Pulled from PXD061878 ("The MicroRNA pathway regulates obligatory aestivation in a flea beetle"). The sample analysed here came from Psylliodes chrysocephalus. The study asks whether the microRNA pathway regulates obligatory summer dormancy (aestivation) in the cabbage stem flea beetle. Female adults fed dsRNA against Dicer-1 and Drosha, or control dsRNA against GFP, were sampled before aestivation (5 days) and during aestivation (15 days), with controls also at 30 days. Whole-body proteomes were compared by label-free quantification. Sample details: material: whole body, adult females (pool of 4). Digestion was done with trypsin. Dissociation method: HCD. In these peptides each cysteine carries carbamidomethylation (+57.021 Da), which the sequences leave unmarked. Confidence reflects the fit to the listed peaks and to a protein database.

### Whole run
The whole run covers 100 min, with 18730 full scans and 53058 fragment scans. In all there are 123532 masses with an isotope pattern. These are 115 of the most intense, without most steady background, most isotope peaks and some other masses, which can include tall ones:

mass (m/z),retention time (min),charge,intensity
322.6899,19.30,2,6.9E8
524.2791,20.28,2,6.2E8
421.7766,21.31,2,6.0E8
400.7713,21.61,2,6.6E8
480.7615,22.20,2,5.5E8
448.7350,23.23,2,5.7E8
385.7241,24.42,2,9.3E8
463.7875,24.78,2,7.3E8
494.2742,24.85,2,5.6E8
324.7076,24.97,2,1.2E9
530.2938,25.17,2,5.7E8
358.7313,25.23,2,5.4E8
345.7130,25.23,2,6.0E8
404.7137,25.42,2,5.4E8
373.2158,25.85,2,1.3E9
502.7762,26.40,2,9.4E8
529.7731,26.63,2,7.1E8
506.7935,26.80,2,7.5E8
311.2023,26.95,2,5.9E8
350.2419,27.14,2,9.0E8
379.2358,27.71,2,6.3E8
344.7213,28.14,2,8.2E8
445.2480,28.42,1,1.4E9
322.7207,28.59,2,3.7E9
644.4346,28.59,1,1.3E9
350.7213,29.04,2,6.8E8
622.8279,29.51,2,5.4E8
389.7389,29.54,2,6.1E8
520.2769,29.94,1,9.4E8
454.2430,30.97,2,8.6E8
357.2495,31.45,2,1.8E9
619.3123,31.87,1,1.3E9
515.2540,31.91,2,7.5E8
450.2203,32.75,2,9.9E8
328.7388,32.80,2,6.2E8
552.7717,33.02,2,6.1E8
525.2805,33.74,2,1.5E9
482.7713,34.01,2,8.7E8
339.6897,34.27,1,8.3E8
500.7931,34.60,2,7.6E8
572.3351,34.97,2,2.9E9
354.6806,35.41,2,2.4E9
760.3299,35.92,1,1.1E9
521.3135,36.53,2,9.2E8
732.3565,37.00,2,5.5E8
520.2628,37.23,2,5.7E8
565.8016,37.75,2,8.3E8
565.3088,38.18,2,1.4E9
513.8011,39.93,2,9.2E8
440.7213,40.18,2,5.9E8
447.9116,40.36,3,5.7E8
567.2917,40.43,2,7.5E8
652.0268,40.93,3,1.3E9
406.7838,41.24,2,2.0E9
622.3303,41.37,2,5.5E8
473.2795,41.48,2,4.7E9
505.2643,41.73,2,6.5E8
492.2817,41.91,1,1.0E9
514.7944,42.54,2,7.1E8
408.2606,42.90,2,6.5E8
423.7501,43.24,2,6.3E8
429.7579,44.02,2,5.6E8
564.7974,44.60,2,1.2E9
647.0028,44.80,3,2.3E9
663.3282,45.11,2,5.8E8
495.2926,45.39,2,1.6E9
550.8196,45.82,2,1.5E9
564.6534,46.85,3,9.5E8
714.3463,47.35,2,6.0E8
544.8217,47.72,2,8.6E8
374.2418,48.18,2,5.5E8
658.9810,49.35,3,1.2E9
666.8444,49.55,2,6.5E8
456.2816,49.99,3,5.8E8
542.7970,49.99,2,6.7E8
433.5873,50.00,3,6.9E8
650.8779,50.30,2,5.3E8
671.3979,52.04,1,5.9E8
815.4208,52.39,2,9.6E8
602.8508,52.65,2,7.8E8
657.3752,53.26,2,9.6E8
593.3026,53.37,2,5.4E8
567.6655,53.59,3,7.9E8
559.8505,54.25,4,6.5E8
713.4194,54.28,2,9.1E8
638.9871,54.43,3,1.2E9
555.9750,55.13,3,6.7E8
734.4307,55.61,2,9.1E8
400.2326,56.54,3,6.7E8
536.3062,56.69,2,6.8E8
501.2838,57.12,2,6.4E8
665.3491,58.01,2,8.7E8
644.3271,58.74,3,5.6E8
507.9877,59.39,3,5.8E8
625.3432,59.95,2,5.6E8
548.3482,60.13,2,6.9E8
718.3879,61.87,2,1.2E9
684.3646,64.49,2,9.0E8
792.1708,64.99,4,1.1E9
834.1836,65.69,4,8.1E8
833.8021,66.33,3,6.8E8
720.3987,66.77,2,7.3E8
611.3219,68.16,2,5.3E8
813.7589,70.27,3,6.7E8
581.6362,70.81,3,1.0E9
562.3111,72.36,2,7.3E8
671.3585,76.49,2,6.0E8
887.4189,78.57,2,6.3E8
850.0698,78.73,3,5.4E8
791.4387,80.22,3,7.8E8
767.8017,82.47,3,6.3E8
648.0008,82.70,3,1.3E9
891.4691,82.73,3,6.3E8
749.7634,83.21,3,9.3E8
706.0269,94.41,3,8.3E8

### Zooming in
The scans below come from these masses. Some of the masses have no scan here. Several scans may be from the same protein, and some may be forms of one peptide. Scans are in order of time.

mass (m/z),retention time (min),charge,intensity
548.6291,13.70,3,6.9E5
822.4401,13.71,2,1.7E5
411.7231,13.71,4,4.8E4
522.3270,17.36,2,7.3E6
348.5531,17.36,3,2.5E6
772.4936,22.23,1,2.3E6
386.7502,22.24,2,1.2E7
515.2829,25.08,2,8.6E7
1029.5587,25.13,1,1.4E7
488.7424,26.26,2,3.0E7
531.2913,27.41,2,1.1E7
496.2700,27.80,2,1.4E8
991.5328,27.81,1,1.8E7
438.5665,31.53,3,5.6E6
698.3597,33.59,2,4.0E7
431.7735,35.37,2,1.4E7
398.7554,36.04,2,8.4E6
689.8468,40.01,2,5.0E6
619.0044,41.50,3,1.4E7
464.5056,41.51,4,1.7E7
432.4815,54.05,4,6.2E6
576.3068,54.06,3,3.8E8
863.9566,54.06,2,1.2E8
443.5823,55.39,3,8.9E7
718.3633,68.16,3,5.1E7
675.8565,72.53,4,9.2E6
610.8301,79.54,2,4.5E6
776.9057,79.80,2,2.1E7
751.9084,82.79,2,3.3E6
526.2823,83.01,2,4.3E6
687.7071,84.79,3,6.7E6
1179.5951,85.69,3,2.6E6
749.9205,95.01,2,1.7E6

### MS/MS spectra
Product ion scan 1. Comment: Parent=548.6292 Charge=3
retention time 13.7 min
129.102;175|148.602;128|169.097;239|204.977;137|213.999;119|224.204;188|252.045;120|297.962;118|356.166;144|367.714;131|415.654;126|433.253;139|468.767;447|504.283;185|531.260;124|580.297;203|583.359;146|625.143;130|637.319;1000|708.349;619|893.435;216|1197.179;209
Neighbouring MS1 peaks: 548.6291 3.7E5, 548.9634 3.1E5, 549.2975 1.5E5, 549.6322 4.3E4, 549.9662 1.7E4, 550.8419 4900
Assigned peaks: 580.30 -> y6+, 637.32 -> y7+ +G, 708.35 -> y8+ +A, 893.44 -> y11+ +GGA, 531.26 -> y13++ +PA, 129.10 -> b2++ +KK, 583.36 -> b6+, 433.25 -> b10++, 468.77 -> b11++ +A, 504.28 -> b12++ +A, 367.71 -> b8-NH3++, 169.10 -> internal PA
What it could be:
- KKPASAPAGGAAGASSTSK, 0.90
From: Large ribosomal subunit protein uL23 N-terminal domain-containing protein (PSYICH_LOCUS1606, A0A9P0CHV9)

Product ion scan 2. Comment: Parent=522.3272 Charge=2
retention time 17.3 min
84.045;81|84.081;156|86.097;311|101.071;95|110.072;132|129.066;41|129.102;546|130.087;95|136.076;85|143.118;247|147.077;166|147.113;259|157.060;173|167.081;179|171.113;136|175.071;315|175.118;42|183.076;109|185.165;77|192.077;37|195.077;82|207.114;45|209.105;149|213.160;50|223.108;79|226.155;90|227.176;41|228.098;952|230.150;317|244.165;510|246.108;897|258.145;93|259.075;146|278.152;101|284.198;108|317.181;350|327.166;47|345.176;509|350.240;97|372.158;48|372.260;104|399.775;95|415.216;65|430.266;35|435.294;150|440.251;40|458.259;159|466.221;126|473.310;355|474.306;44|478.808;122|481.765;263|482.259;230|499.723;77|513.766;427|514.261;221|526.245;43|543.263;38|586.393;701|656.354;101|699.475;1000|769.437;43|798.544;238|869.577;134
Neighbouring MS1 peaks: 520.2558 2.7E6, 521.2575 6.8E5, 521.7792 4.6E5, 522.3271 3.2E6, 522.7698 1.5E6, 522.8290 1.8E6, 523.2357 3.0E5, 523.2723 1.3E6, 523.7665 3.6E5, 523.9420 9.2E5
Assigned peaks: 147.11 -> y1+ +K, 244.17 -> y2+ +P, 372.26 -> y3+ +K, 473.31 -> y4+ +T, 586.39 -> y5+ +I, 699.48 -> y6+ +L, 350.24 -> y6++, 798.54 -> y7+ +V, 399.78 -> y7++, 869.58 -> y8+ +A, 435.29 -> y8++, 478.81 -> y9++ +S, 175.07 -> b2+ +SS, 246.11 -> b3+ +A, 345.18 -> b4+ +V, 458.26 -> b5+ +L, 129.10 -> y1-H2O+, 130.09 -> y1-NH3+, 226.16 -> y2-H2O+, 157.06 -> b2-H2O+, 228.10 -> b3-H2O+, 327.17 -> b4-H2O+, 440.25 -> b5-H2O+, 147.08 -> a2+, 317.18 -> a4+, 430.27 -> a5+, 143.12 -> internal AV-CO, 171.11 -> internal AV, 185.17 -> internal VL-CO, 213.16 -> internal VL, 227.18 -> internal LI, 230.15 -> internal TK, 258.15 -> internal SAV, 284.20 -> internal AVL, 84.08 -> immonium K-NH3, 86.10 -> immonium L/I
What it could be:
- SSAVLITKPK, 0.99
From: Large ribosomal subunit protein uL23 N-terminal domain-containing protein (PSYICH_LOCUS1606, A0A9P0CHV9)

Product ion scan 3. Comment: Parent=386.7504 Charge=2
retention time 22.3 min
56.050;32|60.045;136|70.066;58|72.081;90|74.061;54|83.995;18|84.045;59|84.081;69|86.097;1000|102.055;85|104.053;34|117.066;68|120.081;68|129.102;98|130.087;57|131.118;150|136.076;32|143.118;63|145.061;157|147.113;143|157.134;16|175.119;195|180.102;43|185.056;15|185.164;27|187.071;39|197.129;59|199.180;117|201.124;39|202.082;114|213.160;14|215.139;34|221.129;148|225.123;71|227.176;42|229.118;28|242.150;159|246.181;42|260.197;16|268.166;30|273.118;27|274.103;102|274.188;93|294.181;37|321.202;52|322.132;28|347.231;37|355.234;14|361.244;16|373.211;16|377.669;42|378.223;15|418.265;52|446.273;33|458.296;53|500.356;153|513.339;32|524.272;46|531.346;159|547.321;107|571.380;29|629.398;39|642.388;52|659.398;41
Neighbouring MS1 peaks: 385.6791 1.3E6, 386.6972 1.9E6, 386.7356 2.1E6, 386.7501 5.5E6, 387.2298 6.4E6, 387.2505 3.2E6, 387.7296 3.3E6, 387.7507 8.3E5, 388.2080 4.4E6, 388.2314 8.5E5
Assigned peaks: 147.11 -> y1+ +K, 246.18 -> y2+ +V, 347.23 -> y3+ +T, 418.27 -> y4+ +A, 531.35 -> y5+ +I, 242.15 -> b2+ +LQ, 355.23 -> b3+ +I, 129.10 -> y1-H2O+, 130.09 -> y1-NH3+, 201.12 -> y4-NH3++, 513.34 -> y5-H2O+, 642.39 -> y6-NH3+, 321.20 -> y6-H2O++, 225.12 -> b2-NH3+, 72.08 -> immonium V, 74.06 -> immonium T, 84.05 -> immonium Q-NH3, 84.08 -> immonium K-NH3, 86.10 -> immonium L/I
What it could be:
- LQIATVK, 0.99
From: CN hydrolase domain-containing protein (PSYICH_LOCUS14668, A0A9P0DC00)

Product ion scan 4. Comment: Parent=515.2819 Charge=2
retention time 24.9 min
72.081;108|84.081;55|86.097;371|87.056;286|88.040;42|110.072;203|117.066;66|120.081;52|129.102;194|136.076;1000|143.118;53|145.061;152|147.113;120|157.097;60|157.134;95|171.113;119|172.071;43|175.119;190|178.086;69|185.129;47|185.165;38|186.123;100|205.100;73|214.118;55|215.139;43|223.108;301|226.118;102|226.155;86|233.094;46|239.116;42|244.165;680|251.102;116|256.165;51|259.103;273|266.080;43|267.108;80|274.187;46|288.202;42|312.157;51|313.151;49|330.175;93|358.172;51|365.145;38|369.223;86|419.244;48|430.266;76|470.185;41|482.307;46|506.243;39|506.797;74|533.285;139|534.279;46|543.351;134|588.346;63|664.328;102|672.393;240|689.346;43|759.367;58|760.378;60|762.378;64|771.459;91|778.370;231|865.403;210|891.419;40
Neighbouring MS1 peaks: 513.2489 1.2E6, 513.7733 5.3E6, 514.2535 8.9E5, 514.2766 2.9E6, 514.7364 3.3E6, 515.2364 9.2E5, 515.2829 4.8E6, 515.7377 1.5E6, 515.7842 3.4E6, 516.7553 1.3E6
Assigned peaks: 147.11 -> y1+ +K, 244.17 -> y2+ +P, 430.27 -> y4+ +SV, 543.35 -> y5+ +I, 672.39 -> y6+ +E, 771.46 -> y7+ +V, 145.06 -> b2+ +SG, 259.10 -> b3+ +N, 358.17 -> b4+ +V, 129.10 -> y1-H2O+, 226.16 -> y2-H2O+, 470.19 -> b5-NH3+, 117.07 -> a2+, 330.18 -> a4+, 72.08 -> immonium V, 84.08 -> immonium K-NH3, 86.10 -> immonium L/I, 87.06 -> immonium N
What it could be:
- SGNVEISVPK, 0.99
From: Serpin domain-containing protein (PSYICH_LOCUS5996, A0A9P0CN97)

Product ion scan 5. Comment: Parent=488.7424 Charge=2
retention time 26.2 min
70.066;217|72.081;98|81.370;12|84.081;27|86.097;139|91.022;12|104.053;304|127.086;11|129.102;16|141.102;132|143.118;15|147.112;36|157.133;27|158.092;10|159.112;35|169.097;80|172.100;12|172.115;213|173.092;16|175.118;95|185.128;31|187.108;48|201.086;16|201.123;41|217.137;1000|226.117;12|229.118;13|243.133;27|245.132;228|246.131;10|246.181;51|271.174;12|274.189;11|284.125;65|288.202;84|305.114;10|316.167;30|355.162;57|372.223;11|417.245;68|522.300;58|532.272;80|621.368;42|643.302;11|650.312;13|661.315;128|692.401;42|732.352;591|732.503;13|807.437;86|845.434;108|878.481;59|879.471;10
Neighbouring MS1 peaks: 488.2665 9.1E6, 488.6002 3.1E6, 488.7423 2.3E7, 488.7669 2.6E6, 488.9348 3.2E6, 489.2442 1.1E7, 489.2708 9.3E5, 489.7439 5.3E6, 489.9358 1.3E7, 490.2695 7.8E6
Assigned peaks: 175.12 -> y1+ +R, 288.20 -> y2+ +L, 417.25 -> y3+ +E, 532.27 -> y4+ +D, 661.32 -> y5+ +E, 732.35 -> y6+ +A, 845.43 -> y7+ +L, 245.13 -> b2+ +ML, 316.17 -> b3+ +A, 158.09 -> y1-NH3+, 271.17 -> y2-NH3+, 643.30 -> y5-H2O+, 217.14 -> a2+, 157.13 -> internal LA-CO, 173.09 -> internal AE-CO, 185.13 -> internal LA, 201.09 -> internal AE, 243.13 -> internal EL, 86.10 -> immonium L/I, 104.05 -> immonium M
What it could be:
- MLAEDELR, 0.99
From: ADP-ribosylation factor (PSYICH_LOCUS14938, A0A9P0D5L2)

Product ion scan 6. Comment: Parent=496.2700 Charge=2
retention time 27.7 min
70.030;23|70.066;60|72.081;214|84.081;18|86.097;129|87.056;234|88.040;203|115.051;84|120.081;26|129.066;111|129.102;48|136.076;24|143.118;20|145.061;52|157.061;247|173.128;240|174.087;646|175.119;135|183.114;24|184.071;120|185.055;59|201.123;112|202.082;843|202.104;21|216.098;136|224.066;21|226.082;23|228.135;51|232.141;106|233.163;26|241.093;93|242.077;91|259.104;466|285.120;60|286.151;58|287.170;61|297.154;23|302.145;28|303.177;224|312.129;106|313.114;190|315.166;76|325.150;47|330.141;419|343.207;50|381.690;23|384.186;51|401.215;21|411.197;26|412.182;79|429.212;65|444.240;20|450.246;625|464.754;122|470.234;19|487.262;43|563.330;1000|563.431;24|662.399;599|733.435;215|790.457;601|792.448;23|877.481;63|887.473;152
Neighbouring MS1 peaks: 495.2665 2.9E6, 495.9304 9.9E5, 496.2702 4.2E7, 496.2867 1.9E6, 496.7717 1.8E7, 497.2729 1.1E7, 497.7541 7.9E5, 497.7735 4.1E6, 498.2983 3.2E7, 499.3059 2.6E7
Assigned peaks: 175.12 -> y1+ +R, 232.14 -> y2+ +G, 303.18 -> y3+ +A, 450.25 -> y4+ +F, 563.33 -> y5+ +L, 662.40 -> y6+ +V, 733.44 -> y7+ +A, 790.46 -> y8+ +G, 877.48 -> y9+ +S, 202.08 -> b2+ +NS, 259.10 -> b3+ +G, 330.14 -> b4+ +A, 429.21 -> b5+ +V, 286.15 -> y3-NH3+, 184.07 -> b2-H2O+, 185.06 -> b2-NH3+, 241.09 -> b3-H2O+, 242.08 -> b3-NH3+, 312.13 -> b4-H2O+, 313.11 -> b4-NH3+, 411.20 -> b5-H2O+, 412.18 -> b5-NH3+, 87.06 -> a1+, 174.09 -> a2+, 302.15 -> a4+, 401.22 -> a5+, 487.26 -> p-H2O++, 129.07 -> internal GA, 145.06 -> internal SG, 216.10 -> internal SGA, 228.14 -> internal GAV, 315.17 -> internal SGAV, 72.08 -> immonium V, 86.10 -> immonium L/I, 120.08 -> immonium F
What it could be:
- NSGAVLFAGR, 0.99
From: Serpin domain-containing protein (PSYICH_LOCUS5996, A0A9P0CN97)

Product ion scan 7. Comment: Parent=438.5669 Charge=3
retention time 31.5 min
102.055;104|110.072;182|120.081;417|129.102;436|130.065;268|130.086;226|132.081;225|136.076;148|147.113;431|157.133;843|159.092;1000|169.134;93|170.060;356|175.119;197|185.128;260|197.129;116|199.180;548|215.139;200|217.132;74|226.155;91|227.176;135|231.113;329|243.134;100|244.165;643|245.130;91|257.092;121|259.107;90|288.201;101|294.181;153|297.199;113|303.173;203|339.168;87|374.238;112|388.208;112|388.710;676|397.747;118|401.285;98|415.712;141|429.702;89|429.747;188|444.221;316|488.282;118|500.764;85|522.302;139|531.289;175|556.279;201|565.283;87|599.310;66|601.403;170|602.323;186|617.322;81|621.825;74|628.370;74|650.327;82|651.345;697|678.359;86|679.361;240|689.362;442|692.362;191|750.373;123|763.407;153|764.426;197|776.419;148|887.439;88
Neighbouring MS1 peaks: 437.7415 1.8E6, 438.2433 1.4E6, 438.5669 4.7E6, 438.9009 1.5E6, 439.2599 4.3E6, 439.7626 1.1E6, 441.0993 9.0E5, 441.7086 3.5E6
Assigned peaks: 147.11 -> y1+ +K, 294.18 -> y2+ +F, 750.37 -> y6+, 887.44 -> y7+ +H, 444.22 -> y7++, 500.76 -> y8++ +I, 565.28 -> y9++ +E, 621.83 -> y10++ +L, 185.13 -> b2+ +AL, 678.36 -> b6+, 129.10 -> y1-H2O+, 130.09 -> y1-NH3+, 556.28 -> y9-H2O++, 157.13 -> a2+, 102.06 -> immonium E, 110.07 -> immonium H, 120.08 -> immonium F
What it could be:
- ALEIHNNDLFK, 0.99
From: Translation elongation factor EFTs/EF1B dimerisation domain-containing protein (PSYICH_LOCUS3567, A0A9P0CK33)

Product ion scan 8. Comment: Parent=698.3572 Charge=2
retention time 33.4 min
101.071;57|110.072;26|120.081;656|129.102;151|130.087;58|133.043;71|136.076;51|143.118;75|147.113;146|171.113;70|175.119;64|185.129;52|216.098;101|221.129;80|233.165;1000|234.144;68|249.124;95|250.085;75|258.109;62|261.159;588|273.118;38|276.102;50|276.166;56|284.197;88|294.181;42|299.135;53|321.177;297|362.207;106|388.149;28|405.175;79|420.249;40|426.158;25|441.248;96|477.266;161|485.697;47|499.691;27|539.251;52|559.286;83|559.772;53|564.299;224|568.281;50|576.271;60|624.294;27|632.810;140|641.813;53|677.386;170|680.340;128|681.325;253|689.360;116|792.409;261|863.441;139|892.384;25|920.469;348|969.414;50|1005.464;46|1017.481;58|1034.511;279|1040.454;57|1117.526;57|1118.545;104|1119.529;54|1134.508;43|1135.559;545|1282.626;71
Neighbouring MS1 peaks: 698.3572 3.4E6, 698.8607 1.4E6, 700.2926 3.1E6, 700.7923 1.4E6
Assigned peaks: 147.11 -> y1+ +K, 234.14 -> y2+ +S, 321.18 -> y3+ +S, 420.25 -> y4+ +V, 477.27 -> y5+ +G, 564.30 -> y6+ +S, 677.39 -> y7+ +L, 792.41 -> y8+ +D, 863.44 -> y9+ +A, 920.47 -> y10+ +G, 1034.51 -> y11+ +N, 1135.56 -> y12+ +T, 568.28 -> y12++, 1282.63 -> y13+ +F, 641.81 -> y13++, 261.16 -> b2+ +IF, 362.21 -> b3+ +T, 129.10 -> y1-H2O+, 130.09 -> y1-NH3+, 1017.48 -> y11-NH3+, 559.77 -> y12-NH3++, 632.81 -> y13-H2O++, 233.17 -> a2+, 689.36 -> p-H2O++, 216.10 -> internal TN, 221.13 -> internal FT-CO, 249.12 -> internal FT, 273.12 -> internal TNG, 120.08 -> immonium F
What it could be:
- IFTNGADLSGVSSK, 0.99
From: Serpin domain-containing protein (PSYICH_LOCUS5996, A0A9P0CN97)

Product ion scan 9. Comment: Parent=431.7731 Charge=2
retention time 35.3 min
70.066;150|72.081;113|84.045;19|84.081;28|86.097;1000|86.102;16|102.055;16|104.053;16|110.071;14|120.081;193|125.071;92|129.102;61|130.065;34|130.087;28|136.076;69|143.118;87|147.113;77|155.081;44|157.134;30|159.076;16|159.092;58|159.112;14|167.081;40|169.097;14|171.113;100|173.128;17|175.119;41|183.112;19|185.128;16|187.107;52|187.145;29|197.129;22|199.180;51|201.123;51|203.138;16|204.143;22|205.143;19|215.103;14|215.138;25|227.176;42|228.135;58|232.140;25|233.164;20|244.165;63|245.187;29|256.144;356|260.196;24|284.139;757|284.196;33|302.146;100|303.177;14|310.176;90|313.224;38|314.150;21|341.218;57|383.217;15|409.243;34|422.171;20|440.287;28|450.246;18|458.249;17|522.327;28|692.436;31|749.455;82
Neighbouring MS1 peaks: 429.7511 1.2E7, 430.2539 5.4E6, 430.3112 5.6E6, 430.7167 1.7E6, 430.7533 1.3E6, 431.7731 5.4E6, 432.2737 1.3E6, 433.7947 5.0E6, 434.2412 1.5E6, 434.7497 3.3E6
Assigned peaks: 147.11 -> y1+ +K, 310.18 -> y2+ +Y, 409.24 -> y3+ +V, 522.33 -> y4+ +L, 692.44 -> y6+ +GI, 749.46 -> y7+ +G, 171.11 -> b2+ +LG, 228.14 -> b3+ +G, 341.22 -> b4+ +I, 129.10 -> y1-H2O+, 130.09 -> y1-NH3+, 143.12 -> a2+, 313.22 -> a4+, 284.20 -> internal GIL, 72.08 -> immonium V, 84.08 -> immonium K-NH3, 86.10 -> immonium L/I, 136.08 -> immonium Y
What it could be:
- LGGILVYK, 0.99
From: Translation elongation factor EFTs/EF1B dimerisation domain-containing protein (PSYICH_LOCUS3567, A0A9P0CK33)

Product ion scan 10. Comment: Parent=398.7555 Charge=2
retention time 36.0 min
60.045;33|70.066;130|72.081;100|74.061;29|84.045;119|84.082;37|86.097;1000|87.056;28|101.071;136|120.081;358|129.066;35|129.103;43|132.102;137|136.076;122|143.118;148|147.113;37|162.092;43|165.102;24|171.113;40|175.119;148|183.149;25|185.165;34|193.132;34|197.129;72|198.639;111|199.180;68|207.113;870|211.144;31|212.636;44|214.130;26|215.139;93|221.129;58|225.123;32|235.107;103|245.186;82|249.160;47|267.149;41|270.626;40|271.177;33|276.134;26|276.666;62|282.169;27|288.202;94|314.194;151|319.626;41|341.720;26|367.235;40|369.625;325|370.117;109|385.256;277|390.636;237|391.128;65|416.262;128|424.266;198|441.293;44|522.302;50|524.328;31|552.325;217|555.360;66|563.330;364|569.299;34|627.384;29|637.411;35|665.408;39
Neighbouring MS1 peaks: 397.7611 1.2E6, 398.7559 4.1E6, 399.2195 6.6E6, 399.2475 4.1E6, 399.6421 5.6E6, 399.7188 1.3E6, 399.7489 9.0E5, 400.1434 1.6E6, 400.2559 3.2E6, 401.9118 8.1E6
Assigned peaks: no assignments
What it could be: no peptide assigned

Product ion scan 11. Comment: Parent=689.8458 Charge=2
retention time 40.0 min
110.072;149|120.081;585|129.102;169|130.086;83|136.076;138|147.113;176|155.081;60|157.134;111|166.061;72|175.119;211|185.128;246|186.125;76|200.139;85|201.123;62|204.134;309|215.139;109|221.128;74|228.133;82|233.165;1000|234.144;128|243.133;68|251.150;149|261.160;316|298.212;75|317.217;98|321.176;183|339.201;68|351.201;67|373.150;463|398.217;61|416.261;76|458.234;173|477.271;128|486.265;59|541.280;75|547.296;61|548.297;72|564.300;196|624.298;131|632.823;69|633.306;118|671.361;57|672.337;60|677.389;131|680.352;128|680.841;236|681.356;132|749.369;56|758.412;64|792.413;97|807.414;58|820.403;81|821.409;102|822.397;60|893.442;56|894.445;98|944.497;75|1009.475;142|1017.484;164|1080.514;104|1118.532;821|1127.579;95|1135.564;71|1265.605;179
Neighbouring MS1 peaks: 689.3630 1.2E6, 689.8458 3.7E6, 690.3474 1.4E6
Against scan 8, this peptide measures about 17.02 Da lighter. Shared peaks include scan 8's b2+, y1+, y2+, y3+, y5+, y6+, y7+ and y8+. Moved by the same mass, divided by the ion's charge: scan 8's y11+ to 1017.48, y12+ to 1118.53, y13+ to 1265.61, y13++ to 633.31.
Assigned peaks: 147.11 -> y1+ +K, 234.14 -> y2+ +S, 321.18 -> y3+ +S, 477.27 -> y5+ +GV, 564.30 -> y6+ +S, 677.39 -> y7+ +L, 339.20 -> y7++, 792.41 -> y8+ +D, 1017.48 -> y11+ +N(-nh3)GA, 1118.53 -> y12+ +T, 1265.61 -> y13+ +F, 633.31 -> y13++, 261.16 -> b2+ +IF, 129.10 -> y1-H2O+, 130.09 -> y1-NH3+, 624.30 -> y13-H2O++, 233.17 -> a2+, 680.84 -> p-H2O++, 201.12 -> internal LS, 120.08 -> immonium F
What it could be:
- IFTN(-nh3)GADLSGVSSK, 0.70
- anything else, 0.30
From: Serpin domain-containing protein (PSYICH_LOCUS5996, A0A9P0CN97), if the peptide is right

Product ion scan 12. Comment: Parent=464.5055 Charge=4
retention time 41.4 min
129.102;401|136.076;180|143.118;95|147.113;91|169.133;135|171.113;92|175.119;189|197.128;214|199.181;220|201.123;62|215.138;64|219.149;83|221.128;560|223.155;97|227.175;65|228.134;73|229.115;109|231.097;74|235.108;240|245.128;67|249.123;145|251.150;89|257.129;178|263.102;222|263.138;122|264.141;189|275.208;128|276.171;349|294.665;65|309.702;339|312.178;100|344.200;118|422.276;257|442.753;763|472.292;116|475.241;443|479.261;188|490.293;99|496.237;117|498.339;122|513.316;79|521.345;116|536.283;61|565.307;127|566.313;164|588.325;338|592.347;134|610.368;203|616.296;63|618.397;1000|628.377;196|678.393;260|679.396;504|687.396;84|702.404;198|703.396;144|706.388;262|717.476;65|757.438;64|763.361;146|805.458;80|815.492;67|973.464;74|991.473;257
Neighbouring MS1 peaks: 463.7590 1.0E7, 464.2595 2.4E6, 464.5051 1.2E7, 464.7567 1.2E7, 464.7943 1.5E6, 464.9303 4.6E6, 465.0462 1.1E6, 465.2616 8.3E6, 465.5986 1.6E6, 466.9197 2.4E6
Assigned peaks: 147.11 -> y1+ +K, 275.21 -> y2+ +K, 422.28 -> y3+ +F, 521.35 -> y4+ +V, 618.40 -> y5+ +P, 309.70 -> y5++, 276.17 -> b2+ +FK, 763.36 -> b6+, 991.47 -> b8+ +ID, 496.24 -> b8++, 129.10 -> y1-H2O+, 973.46 -> b8-H2O+, 344.20 -> internal FVP, 472.29 -> internal PVFK
What it could be:
- FKQETEIDFVPVFKK, 0.99
From: Serpin domain-containing protein (PSYICH_LOCUS5996, A0A9P0CN97)

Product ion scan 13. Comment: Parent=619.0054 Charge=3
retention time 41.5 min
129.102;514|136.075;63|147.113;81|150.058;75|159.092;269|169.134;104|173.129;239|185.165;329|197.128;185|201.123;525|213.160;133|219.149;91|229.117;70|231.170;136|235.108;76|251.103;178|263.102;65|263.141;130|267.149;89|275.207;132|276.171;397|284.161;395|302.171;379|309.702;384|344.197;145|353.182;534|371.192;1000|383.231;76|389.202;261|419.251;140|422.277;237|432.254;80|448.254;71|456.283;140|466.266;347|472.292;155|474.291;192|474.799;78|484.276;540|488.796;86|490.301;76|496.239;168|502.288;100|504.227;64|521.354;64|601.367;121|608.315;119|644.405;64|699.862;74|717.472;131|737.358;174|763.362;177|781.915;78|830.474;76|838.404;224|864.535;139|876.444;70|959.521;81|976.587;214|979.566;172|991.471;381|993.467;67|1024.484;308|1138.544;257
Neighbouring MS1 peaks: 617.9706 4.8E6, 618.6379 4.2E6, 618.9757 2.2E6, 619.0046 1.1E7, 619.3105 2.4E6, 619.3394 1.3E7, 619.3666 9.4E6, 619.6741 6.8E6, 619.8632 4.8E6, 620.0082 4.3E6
Same neutral mass as scan 12, in a different charge state and at about the same time. Recurring here: scan 12's b2+, b6+, b8+, b8++, y1+, y2+, y3+ and y5++.
Assigned peaks: 147.11 -> y1+ +K, 275.21 -> y2+ +K, 422.28 -> y3+ +F, 309.70 -> y5++ +PV, 717.47 -> y6+ +V, 864.54 -> y7+ +F, 979.57 -> y8+ +D, 276.17 -> b2+ +FK, 763.36 -> b6+, 876.44 -> b7+ +I, 991.47 -> b8+ +D, 496.24 -> b8++, 1138.54 -> b9+ +F, 129.10 -> y1-H2O+, 601.37 -> y5-NH3+, 781.92 -> y13-NH3++, 344.20 -> internal FVP, 472.29 -> internal PVFK
What it could be:
- FKQETEIDFVPVFKK, 0.99
From: Serpin domain-containing protein (PSYICH_LOCUS5996, A0A9P0CN97)

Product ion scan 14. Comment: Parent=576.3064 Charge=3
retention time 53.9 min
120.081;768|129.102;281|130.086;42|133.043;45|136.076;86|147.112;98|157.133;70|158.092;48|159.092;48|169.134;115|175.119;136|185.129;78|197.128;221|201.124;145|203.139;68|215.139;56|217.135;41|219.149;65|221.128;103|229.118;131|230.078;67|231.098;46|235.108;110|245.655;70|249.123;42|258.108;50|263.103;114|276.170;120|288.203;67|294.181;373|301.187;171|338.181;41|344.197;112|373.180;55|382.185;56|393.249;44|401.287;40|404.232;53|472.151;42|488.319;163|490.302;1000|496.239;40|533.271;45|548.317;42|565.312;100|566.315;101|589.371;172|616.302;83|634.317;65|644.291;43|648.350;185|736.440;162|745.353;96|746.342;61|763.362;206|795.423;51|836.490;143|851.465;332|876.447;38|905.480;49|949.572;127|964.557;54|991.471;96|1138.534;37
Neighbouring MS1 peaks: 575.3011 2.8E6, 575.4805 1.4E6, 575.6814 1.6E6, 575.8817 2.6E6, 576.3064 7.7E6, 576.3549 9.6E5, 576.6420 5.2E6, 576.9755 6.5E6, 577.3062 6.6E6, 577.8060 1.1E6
Compared with scan 12, this peptide measures about 128.10 Da lighter. Shared peaks include scan 12's b2+, b6+, b8+, b8++ and y1+. Shifted by that mass, divided by the ion's charge: scan 12's y3+ to 294.18 (y2+ here), y4+ to 393.25 (y3+ here), y5+ to 490.30 (y4+ here), y5++ to 245.66 (y4++ here).
Assigned peaks: 147.11 -> y1+ +K, 294.18 -> y2+ +F, 393.25 -> y3+ +V, 197.13 -> y3++, 490.30 -> y4+ +P, 245.66 -> y4++, 589.37 -> y5+ +V, 736.44 -> y6+ +F, 851.47 -> y7+ +D, 964.56 -> y8+ +I, 276.17 -> b2+ +FK, 404.23 -> b3+ +Q, 533.27 -> b4+ +E, 634.32 -> b5+ +T, 763.36 -> b6+ +E, 382.19 -> b6++, 876.45 -> b7+ +I, 991.47 -> b8+ +D, 496.24 -> b8++, 1138.53 -> b9+ +F, 129.10 -> y1-H2O+, 130.09 -> y1-NH3+, 745.35 -> b6-H2O+, 746.34 -> b6-NH3+, 373.18 -> b6-H2O++, 201.12 -> internal ID-CO, 229.12 -> internal ID, 231.10 -> internal ET, 235.11 -> internal DF-CO, 258.11 -> internal QE, 263.10 -> internal DF, 344.20 -> internal FVP, 120.08 -> immonium F
What it could be:
- FKQETEIDFVPVFK, 0.99
From: Serpin domain-containing protein (PSYICH_LOCUS5996, A0A9P0CN97)

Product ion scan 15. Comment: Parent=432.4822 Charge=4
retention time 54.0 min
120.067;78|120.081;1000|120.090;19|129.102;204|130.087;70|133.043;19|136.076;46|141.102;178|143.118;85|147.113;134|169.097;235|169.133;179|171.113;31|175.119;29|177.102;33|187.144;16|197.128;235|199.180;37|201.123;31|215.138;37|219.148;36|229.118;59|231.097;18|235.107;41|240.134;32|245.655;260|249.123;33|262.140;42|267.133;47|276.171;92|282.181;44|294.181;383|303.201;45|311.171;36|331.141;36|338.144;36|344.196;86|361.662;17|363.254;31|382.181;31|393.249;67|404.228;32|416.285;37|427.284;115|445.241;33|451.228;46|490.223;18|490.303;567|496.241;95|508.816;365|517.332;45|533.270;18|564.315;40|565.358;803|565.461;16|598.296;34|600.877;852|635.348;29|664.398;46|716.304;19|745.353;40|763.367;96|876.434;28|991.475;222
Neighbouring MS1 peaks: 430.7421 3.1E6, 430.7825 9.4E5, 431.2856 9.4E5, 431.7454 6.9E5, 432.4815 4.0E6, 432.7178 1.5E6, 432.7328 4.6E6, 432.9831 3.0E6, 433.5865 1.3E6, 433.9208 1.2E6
Same neutral mass as scan 14, at another charge and at about the same time. The peaks in common include scan 14's b8+, b8++, y1+, y2+, y3+, y3++, y4+ and y4++.
Assigned peaks: 147.11 -> y1+ +K, 294.18 -> y2+ +F, 393.25 -> y3+ +V, 197.13 -> y3++, 490.30 -> y4+ +P, 245.66 -> y4++, 276.17 -> b2+ +FK, 404.23 -> b3+ +Q, 533.27 -> b4+ +E, 763.37 -> b6+ +TE, 382.18 -> b6++, 991.48 -> b8+ +ID, 496.24 -> b8++, 129.10 -> y1-H2O+, 130.09 -> y1-NH3+, 745.35 -> b6-H2O+, 201.12 -> internal ID-CO, 229.12 -> internal ID, 231.10 -> internal ET, 344.20 -> internal FVP, 120.08 -> immonium F
What it could be:
- FKQETEIDFVPVFK, 0.99
From: Serpin domain-containing protein (PSYICH_LOCUS5996, A0A9P0CN97)

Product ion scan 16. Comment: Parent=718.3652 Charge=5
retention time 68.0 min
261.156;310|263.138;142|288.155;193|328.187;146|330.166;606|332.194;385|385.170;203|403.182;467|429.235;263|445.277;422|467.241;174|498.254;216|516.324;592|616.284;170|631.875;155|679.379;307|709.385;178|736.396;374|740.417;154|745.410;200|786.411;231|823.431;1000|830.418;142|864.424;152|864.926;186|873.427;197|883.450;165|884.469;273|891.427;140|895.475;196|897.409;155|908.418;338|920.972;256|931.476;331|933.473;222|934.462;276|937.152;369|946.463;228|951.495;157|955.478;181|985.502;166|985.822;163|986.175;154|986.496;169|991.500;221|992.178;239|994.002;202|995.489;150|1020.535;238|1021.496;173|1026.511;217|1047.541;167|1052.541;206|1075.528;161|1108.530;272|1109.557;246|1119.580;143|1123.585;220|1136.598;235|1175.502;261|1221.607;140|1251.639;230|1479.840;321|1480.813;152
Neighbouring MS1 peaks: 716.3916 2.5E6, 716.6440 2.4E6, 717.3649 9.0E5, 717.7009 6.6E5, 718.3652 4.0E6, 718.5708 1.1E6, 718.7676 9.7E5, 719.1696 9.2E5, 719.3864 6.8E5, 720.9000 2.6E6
Assigned peaks: 261.16 -> y2+ +NK, 332.19 -> y3+ +A, 445.28 -> y4+ +L, 679.38 -> y6+ +YA, 736.40 -> y7+ +G, 823.43 -> y8+ +S, 951.50 -> y9+ +Q, 937.15 -> y25+++, 991.50 -> y26+++ +Y, 288.16 -> b3+ +SVT, 403.18 -> b4+ +D, 1047.54 -> b10+, 1109.56 -> b30+++, 933.47 -> y9-H2O+, 934.46 -> y9-NH3+, 467.24 -> y9-H2O++, 385.17 -> b4-H2O+, 498.25 -> b5-H2O+, 263.14 -> internal VY, 328.19 -> internal DIV, 330.17 -> internal TDI, 429.24 -> internal VTDI
What it could be:
- SVTDIVYPTAWHSFLPFHHSLSIQSGYALANK isolated at M+1, 0.90
From: CN hydrolase domain-containing protein (PSYICH_LOCUS14668, A0A9P0DC00)

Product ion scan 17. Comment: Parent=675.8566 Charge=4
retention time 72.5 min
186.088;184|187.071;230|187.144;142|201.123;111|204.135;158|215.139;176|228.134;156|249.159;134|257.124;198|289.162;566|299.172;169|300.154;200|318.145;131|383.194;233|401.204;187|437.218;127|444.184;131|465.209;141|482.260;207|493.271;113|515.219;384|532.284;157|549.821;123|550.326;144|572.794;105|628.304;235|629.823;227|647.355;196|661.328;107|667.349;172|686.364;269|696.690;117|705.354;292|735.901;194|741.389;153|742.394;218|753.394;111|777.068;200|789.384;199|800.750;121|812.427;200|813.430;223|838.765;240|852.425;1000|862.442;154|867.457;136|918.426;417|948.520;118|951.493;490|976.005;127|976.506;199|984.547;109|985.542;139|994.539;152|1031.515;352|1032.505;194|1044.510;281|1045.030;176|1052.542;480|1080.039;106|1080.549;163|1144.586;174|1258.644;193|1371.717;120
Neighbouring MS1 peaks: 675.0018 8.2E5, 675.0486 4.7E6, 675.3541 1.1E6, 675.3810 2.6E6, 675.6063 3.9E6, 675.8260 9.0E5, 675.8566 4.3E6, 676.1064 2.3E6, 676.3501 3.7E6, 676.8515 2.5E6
Assigned peaks: 289.16 -> y2+ +NR, 532.28 -> y4+ +KD, 661.33 -> y5+ +E, 789.38 -> y6+ +Q, 918.43 -> y7+ +E, 1031.52 -> y8+ +L, 1144.59 -> y9+ +L, 572.79 -> y9++, 1258.64 -> y10+ +N, 629.82 -> y10++, 1371.72 -> y11+ +L, 686.36 -> y11++, 735.90 -> y12++ +V, 976.01 -> y16++, 696.69 -> y17+++ +H, 1080.04 -> y18++ +A, 753.39 -> y19+++ +V, 777.07 -> y20+++ +A, 800.75 -> y21+++ +A, 838.77 -> y22+++ +N, 862.44 -> y23+++ +A, 299.17 -> b3+ +LAN, 257.12 -> internal ANA, 976.51 -> y16++ M+1, 1080.55 -> y18++ M+1
What it could be:
- LANAAVAHSMYVVLNLLEQEKDNR isolated at M+2, 0.98
From: CN hydrolase domain-containing protein (PSYICH_LOCUS14668, A0A9P0DC00)

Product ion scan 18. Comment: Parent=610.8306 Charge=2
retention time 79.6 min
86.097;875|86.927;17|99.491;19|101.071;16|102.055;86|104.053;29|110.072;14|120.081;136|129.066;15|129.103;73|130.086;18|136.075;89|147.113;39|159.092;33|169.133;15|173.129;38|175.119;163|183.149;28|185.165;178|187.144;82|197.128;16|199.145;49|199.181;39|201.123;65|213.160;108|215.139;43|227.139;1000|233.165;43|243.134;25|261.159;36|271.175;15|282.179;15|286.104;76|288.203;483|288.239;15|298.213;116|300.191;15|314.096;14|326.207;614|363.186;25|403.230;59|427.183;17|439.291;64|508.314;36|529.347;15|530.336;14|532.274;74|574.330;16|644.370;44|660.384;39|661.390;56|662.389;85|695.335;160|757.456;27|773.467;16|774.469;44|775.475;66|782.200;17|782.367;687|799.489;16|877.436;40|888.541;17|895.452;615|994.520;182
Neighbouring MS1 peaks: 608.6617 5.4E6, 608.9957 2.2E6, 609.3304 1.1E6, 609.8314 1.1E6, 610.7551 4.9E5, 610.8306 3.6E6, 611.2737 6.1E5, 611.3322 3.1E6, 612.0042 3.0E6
Assigned peaks: 175.12 -> y1+ +R, 288.20 -> y2+ +L, 403.23 -> y3+ +D, 532.27 -> y4+ +E, 695.34 -> y5+ +Y, 782.37 -> y6+ +S, 895.45 -> y7+ +L, 994.52 -> y8+ +V, 227.14 -> b2+ +(ac)-AI, 326.21 -> b3+ +V, 439.29 -> b4+ +L, 271.18 -> y2-NH3+, 877.44 -> y7-H2O+, 508.31 -> b5-H2O+, 199.15 -> a2+, 298.21 -> a3+, 173.13 -> internal LS-CO, 185.17 -> internal IV-CO, 201.12 -> internal LS, 213.16 -> internal IV, 282.18 -> internal VLS-H2O, 300.19 -> internal VLS, 86.10 -> immonium L/I, 102.06 -> immonium E, 136.08 -> immonium Y
What it could be:
- (ac)-AIVLSYEDLR, 0.99
From: Golgi SNAP receptor complex member 1 (PSYICH_LOCUS15405, A0A9P0D684)

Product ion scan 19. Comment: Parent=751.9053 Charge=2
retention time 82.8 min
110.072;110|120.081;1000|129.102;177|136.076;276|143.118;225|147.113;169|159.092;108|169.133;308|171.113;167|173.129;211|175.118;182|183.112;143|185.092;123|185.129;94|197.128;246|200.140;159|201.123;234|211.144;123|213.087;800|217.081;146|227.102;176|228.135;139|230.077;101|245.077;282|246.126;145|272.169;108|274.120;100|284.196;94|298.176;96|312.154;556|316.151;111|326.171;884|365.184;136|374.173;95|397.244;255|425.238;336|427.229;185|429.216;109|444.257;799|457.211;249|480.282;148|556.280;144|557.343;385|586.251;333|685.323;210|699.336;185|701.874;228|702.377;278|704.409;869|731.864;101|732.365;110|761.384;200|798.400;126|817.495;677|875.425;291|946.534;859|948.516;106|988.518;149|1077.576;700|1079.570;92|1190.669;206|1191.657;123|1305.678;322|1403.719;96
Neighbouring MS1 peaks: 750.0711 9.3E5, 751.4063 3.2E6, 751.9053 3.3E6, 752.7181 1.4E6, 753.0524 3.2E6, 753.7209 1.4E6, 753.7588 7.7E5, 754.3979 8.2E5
Assigned peaks: 175.12 -> y1+ +R, 444.26 -> y4+ +PAT, 557.34 -> y5+ +L, 704.41 -> y6+ +F, 817.50 -> y7+ +I, 946.53 -> y8+ +E, 1077.58 -> y9+ +M, 1190.67 -> y10+ +L, 1305.68 -> y11+ +D, 701.87 -> y12++ +P, 197.13 -> b2+ +VP, 312.15 -> b3+ +D, 425.24 -> b4+ +L, 556.28 -> b5+ +M, 685.32 -> b6+ +E, 798.40 -> b7+ +I, 427.23 -> y4-NH3+, 169.13 -> a2+, 397.24 -> a4+, 185.09 -> internal PD-CO, 211.14 -> internal LP, 213.09 -> internal PD, 326.17 -> internal PDL, 374.17 -> internal LME, 457.21 -> internal PDLM, 586.25 -> internal PDLME, 699.34 -> internal PDLMEI, 120.08 -> immonium F, 702.38 -> y12++ M+1
What it could be:
- VPDLMEIFLPATR isolated at M+1, 0.99
From: AP-1 complex subunit gamma (PSYICH_LOCUS2400, A0A9P0G8Y9)

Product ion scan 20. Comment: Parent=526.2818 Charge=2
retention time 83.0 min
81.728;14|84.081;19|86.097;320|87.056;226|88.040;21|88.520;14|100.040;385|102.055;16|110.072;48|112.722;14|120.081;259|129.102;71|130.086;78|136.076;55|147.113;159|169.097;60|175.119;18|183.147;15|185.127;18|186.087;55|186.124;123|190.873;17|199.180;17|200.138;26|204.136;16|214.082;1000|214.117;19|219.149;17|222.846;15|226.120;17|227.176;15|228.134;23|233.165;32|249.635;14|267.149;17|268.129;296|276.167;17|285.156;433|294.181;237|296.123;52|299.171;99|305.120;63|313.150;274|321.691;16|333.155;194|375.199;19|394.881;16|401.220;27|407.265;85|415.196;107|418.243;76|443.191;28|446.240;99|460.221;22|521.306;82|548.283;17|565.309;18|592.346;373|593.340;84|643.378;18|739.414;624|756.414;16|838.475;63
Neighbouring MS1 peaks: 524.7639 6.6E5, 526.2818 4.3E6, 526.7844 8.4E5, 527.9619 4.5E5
Assigned peaks: 147.11 -> y1+ +K, 294.18 -> y2+ +F, 407.27 -> y3+ +L, 521.31 -> y4+ +N, 592.35 -> y5+ +A, 739.41 -> y6+ +F, 838.48 -> y7+ +V, 100.04 -> b1+ +(ac)-G, 214.08 -> b2+ +N, 313.15 -> b3+ +V, 460.22 -> b4+ +F, 129.10 -> y1-H2O+, 130.09 -> y1-NH3+, 296.12 -> b3-NH3+, 443.19 -> b4-NH3+, 186.09 -> a2+, 285.16 -> a3+, 186.12 -> internal NV-CO, 200.14 -> internal NL-CO, 214.12 -> internal NV, 228.13 -> internal NL, 299.17 -> internal ANL, 333.16 -> internal FAN, 446.24 -> internal FANL, 84.08 -> immonium K-NH3, 86.10 -> immonium L/I, 87.06 -> immonium N, 120.08 -> immonium F
What it could be:
- (ac)-GNVFANLFK, 0.99
From: ADP-ribosylation factor (PSYICH_LOCUS14938, A0A9P0D5L2)

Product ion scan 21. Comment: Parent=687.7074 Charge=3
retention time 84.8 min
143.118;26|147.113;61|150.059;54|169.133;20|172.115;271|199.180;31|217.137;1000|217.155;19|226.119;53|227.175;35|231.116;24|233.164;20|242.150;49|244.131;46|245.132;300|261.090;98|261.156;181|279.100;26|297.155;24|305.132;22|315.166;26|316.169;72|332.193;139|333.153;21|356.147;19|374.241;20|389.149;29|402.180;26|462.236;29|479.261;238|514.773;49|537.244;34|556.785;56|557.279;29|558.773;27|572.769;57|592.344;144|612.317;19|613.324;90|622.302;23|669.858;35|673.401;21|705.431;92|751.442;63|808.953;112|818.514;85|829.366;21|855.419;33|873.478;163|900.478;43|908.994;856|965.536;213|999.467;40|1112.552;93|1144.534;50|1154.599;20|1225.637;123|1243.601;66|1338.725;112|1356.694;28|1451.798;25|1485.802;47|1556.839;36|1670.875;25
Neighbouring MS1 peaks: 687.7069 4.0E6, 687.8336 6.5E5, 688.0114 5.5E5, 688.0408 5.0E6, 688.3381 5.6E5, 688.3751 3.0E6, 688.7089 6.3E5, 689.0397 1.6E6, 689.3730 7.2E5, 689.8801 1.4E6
Assigned peaks: 147.11 -> y1+ +K, 261.16 -> y2+ +N, 332.19 -> y3+ +A, 479.26 -> y4+ +F, 592.34 -> y5+ +I, 705.43 -> y6+ +L, 818.51 -> y7+ +L, 751.44 -> y13++, 808.95 -> y14++ +D, 873.48 -> y15++ +E, 908.99 -> y16++ +A, 965.54 -> y17++ +L, 245.13 -> b2+ +ML, 316.17 -> b3+ +A, 1144.53 -> b10+, 572.77 -> b10++, 1243.60 -> b11+ +V, 622.30 -> b11++, 1356.69 -> b12+ +L, 244.13 -> y2-NH3+, 315.17 -> y3-NH3+, 462.24 -> y4-NH3+, 900.48 -> y16-NH3++, 217.14 -> a2+, 199.18 -> internal LL-CO, 227.18 -> internal LL, 333.15 -> internal FAN, 374.24 -> internal LIF
What it could be:
- MLAEDELRDAVLLIFANK, 0.99
From: ADP-ribosylation factor (PSYICH_LOCUS14938, A0A9P0D5L2)

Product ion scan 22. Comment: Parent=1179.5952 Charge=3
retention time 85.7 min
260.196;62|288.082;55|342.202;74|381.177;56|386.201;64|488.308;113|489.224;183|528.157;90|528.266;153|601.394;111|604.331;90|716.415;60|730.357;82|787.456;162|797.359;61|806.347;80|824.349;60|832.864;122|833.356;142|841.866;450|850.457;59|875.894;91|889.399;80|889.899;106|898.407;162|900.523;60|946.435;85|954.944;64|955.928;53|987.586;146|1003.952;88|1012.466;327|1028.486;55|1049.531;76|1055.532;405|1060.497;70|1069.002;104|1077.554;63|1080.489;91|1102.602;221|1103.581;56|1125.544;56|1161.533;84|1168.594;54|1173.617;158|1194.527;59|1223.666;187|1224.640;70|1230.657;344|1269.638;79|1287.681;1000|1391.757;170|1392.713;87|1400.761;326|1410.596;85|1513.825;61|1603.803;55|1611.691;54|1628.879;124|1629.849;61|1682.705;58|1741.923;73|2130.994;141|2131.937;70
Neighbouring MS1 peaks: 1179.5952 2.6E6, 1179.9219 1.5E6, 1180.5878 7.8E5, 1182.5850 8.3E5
Assigned peaks: 260.20 -> y2+ +IK, 488.31 -> y4+ +DI, 601.39 -> y5+ +L, 716.42 -> y6+ +D, 787.46 -> y7+ +A, 900.52 -> y8+ +I, 987.59 -> y9+ +S, 1102.60 -> y10+ +D, 1173.62 -> y11+ +A, 1230.66 -> y12+ +G, 1287.68 -> y13+ +G, 1400.76 -> y14+ +L, 1513.83 -> y15+ +L, 1628.88 -> y16+ +D, 1080.49 -> b10+, 1194.53 -> b11+ +N, 1410.60 -> b13+ +SE, 1611.69 -> b15+ +SN, 806.35 -> b15++, 1682.71 -> b16+ +A, 841.87 -> b16++, 898.41 -> b17++ +L, 954.94 -> b18++ +L, 1012.47 -> b19++ +D, 1069.00 -> b20++ +L, 1125.54 -> b21++ +L, 832.86 -> b16-H2O++, 833.36 -> b16-NH3++, 889.40 -> b17-H2O++, 889.90 -> b17-NH3++, 946.44 -> b18-NH3++, 1003.95 -> b19-NH3++, 1060.50 -> b20-NH3++, 342.20 -> internal LLD, 386.20 -> internal SNAL
What it could be:
- SVEDSPQHTVNSESNALLDLLGGADSIADLDIIK, 0.99
From: AP-1 complex subunit gamma (PSYICH_LOCUS2400, A0A9P0G8Y9)

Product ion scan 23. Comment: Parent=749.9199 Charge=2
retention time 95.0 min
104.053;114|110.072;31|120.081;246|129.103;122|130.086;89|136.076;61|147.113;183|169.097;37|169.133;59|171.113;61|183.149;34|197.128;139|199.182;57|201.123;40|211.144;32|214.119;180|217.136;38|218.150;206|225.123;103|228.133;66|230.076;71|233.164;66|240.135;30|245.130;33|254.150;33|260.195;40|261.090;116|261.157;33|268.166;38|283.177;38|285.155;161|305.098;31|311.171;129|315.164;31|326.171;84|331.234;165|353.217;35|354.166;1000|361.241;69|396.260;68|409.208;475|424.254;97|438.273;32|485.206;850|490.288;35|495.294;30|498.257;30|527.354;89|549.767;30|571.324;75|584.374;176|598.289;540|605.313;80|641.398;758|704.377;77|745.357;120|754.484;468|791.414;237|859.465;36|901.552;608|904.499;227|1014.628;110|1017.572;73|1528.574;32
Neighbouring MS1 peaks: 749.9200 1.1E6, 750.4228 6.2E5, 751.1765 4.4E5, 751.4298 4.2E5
Assigned peaks: 147.11 -> y1+ +K, 218.15 -> y2+ +A, 331.23 -> y3+ +L, 527.35 -> y5+ +PV, 584.37 -> y6+ +G, 641.40 -> y7+ +G, 754.48 -> y8+ +L, 901.55 -> y9+ +F, 1014.63 -> y10+ +L, 225.12 -> b2+ +(pyro)-QL, 354.17 -> b3+ +E, 485.21 -> b4+ +M, 598.29 -> b5+ +L, 745.36 -> b6+ +F, 129.10 -> y1-H2O+, 130.09 -> y1-NH3+, 201.12 -> y2-NH3+, 197.13 -> a2+, 326.17 -> a3+, 171.11 -> internal LG, 217.14 -> internal ML-CO, 228.13 -> internal LGG, 233.16 -> internal LF-CO, 245.13 -> internal ML, 254.15 -> internal GPV, 261.09 -> internal EM, 261.16 -> internal LF, 311.17 -> internal GGPV, 104.05 -> immonium M, 120.08 -> immonium F
What it could be:
- (pyro)-QLEMLFLGGPVLAK, 0.99
From: non-specific serine/threonine protein kinase (PSYICH_LOCUS475, A0A9P0CFV5)

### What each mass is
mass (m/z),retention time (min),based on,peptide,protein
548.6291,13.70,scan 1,KKPASAPAGGAAGASSTSK,Large ribosomal subunit protein uL23 N-terminal domain-containing protein (A0A9P0CHV9)
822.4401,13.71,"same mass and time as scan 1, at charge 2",KKPASAPAGGAAGASSTSK,Large ribosomal subunit protein uL23 N-terminal domain-containing protein (A0A9P0CHV9)
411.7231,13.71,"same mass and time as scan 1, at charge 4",KKPASAPAGGAAGASSTSK,Large ribosomal subunit protein uL23 N-terminal domain-containing protein (A0A9P0CHV9)
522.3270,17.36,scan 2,SSAVLITKPK,Large ribosomal subunit protein uL23 N-terminal domain-containing protein (A0A9P0CHV9)
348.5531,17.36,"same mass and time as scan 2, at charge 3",SSAVLITKPK,Large ribosomal subunit protein uL23 N-terminal domain-containing protein (A0A9P0CHV9)
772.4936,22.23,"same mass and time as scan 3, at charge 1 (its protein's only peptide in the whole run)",LQIATVK,CN hydrolase domain-containing protein (A0A9P0DC00) (rests on one peptide)
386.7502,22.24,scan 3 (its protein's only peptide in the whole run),LQIATVK,CN hydrolase domain-containing protein (A0A9P0DC00) (rests on one peptide)
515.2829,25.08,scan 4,SGNVEISVPK,Serpin domain-containing protein (A0A9P0CN97)
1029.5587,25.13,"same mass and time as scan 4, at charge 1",SGNVEISVPK,Serpin domain-containing protein (A0A9P0CN97)
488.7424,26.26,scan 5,MLAEDELR,ADP-ribosylation factor (A0A9P0D5L2)
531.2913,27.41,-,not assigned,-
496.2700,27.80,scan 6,NSGAVLFAGR,Serpin domain-containing protein (A0A9P0CN97)
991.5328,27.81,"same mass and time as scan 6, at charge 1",NSGAVLFAGR,Serpin domain-containing protein (A0A9P0CN97)
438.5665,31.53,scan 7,ALEIHNNDLFK,Translation elongation factor EFTs/EF1B dimerisation domain-containing protein (A0A9P0CK33)
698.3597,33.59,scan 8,IFTNGADLSGVSSK,Serpin domain-containing protein (A0A9P0CN97)
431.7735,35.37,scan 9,LGGILVYK,Translation elongation factor EFTs/EF1B dimerisation domain-containing protein (A0A9P0CK33)
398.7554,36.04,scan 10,not assigned,-
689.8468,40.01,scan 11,IFTN(-nh3)GADLSGVSSK (uncertain),"Serpin domain-containing protein (A0A9P0CN97), if the peptide is right"
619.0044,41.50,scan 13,FKQETEIDFVPVFKK,Serpin domain-containing protein (A0A9P0CN97)
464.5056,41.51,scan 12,FKQETEIDFVPVFKK,Serpin domain-containing protein (A0A9P0CN97)
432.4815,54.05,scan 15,FKQETEIDFVPVFK,Serpin domain-containing protein (A0A9P0CN97)
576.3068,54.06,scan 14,FKQETEIDFVPVFK,Serpin domain-containing protein (A0A9P0CN97)
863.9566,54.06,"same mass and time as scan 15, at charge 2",FKQETEIDFVPVFK,Serpin domain-containing protein (A0A9P0CN97)
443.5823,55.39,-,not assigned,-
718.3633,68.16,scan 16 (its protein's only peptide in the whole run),SVTDIVYPTAWHSFLPFHHSLSIQSGYALANK isolated at M+1,CN hydrolase domain-containing protein (A0A9P0DC00) (rests on one peptide)
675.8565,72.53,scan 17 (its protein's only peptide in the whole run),LANAAVAHSMYVVLNLLEQEKDNR isolated at M+2,CN hydrolase domain-containing protein (A0A9P0DC00) (rests on one peptide)
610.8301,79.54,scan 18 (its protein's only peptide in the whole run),(ac)-AIVLSYEDLR,Golgi SNAP receptor complex member 1 (A0A9P0D684) (rests on one peptide)
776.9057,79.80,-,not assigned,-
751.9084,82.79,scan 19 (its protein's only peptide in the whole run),VPDLMEIFLPATR isolated at M+1,AP-1 complex subunit gamma (A0A9P0G8Y9) (rests on one peptide)
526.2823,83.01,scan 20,(ac)-GNVFANLFK,ADP-ribosylation factor (A0A9P0D5L2)
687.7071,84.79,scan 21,MLAEDELRDAVLLIFANK,ADP-ribosylation factor (A0A9P0D5L2)
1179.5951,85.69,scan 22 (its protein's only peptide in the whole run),SVEDSPQHTVNSESNALLDLLGGADSIADLDIIK,AP-1 complex subunit gamma (A0A9P0G8Y9) (rests on one peptide)
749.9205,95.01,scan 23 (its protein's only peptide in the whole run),(pyro)-QLEMLFLGGPVLAK,non-specific serine/threonine protein kinase (A0A9P0CFV5) (rests on one peptide)

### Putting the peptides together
- Scans 1 and 2: 2 peptides of Large ribosomal subunit protein uL23 N-terminal domain-containing protein (PSYICH_LOCUS1606, A0A9P0CHV9). These scans cover residues 20-38 and 126-135 of its 295 residues.
- Scans 3, 16 and 17: 3 peptides of CN hydrolase domain-containing protein (PSYICH_LOCUS14668, A0A9P0DC00). These scans cover residues 103-126, 200-231 and 271-277 of its 486 residues.
- Scans 4, 6, 8, 12, 13, 14 and 15: 5 peptides of Serpin domain-containing protein (PSYICH_LOCUS5996, A0A9P0CN97). These scans cover residues 277-301, 307-320 and 377-386 of its 389 residues. Scan 11 may belong here too.
- Scans 5, 20 and 21: 3 peptides of ADP-ribosylation factor (PSYICH_LOCUS14938, A0A9P0D5L2). These scans cover residues 2-10 and 110-127 of its 182 residues.
- Scans 7 and 9: 2 peptides of Translation elongation factor EFTs/EF1B dimerisation domain-containing protein (PSYICH_LOCUS3567, A0A9P0CK33). These scans cover residues 64-74 and 226-233 of its 328 residues.
- Scans 19 and 22: 2 peptides of AP-1 complex subunit gamma (PSYICH_LOCUS2400, A0A9P0G8Y9). These scans cover residues 209-221 and 652-685 of its 875 residues.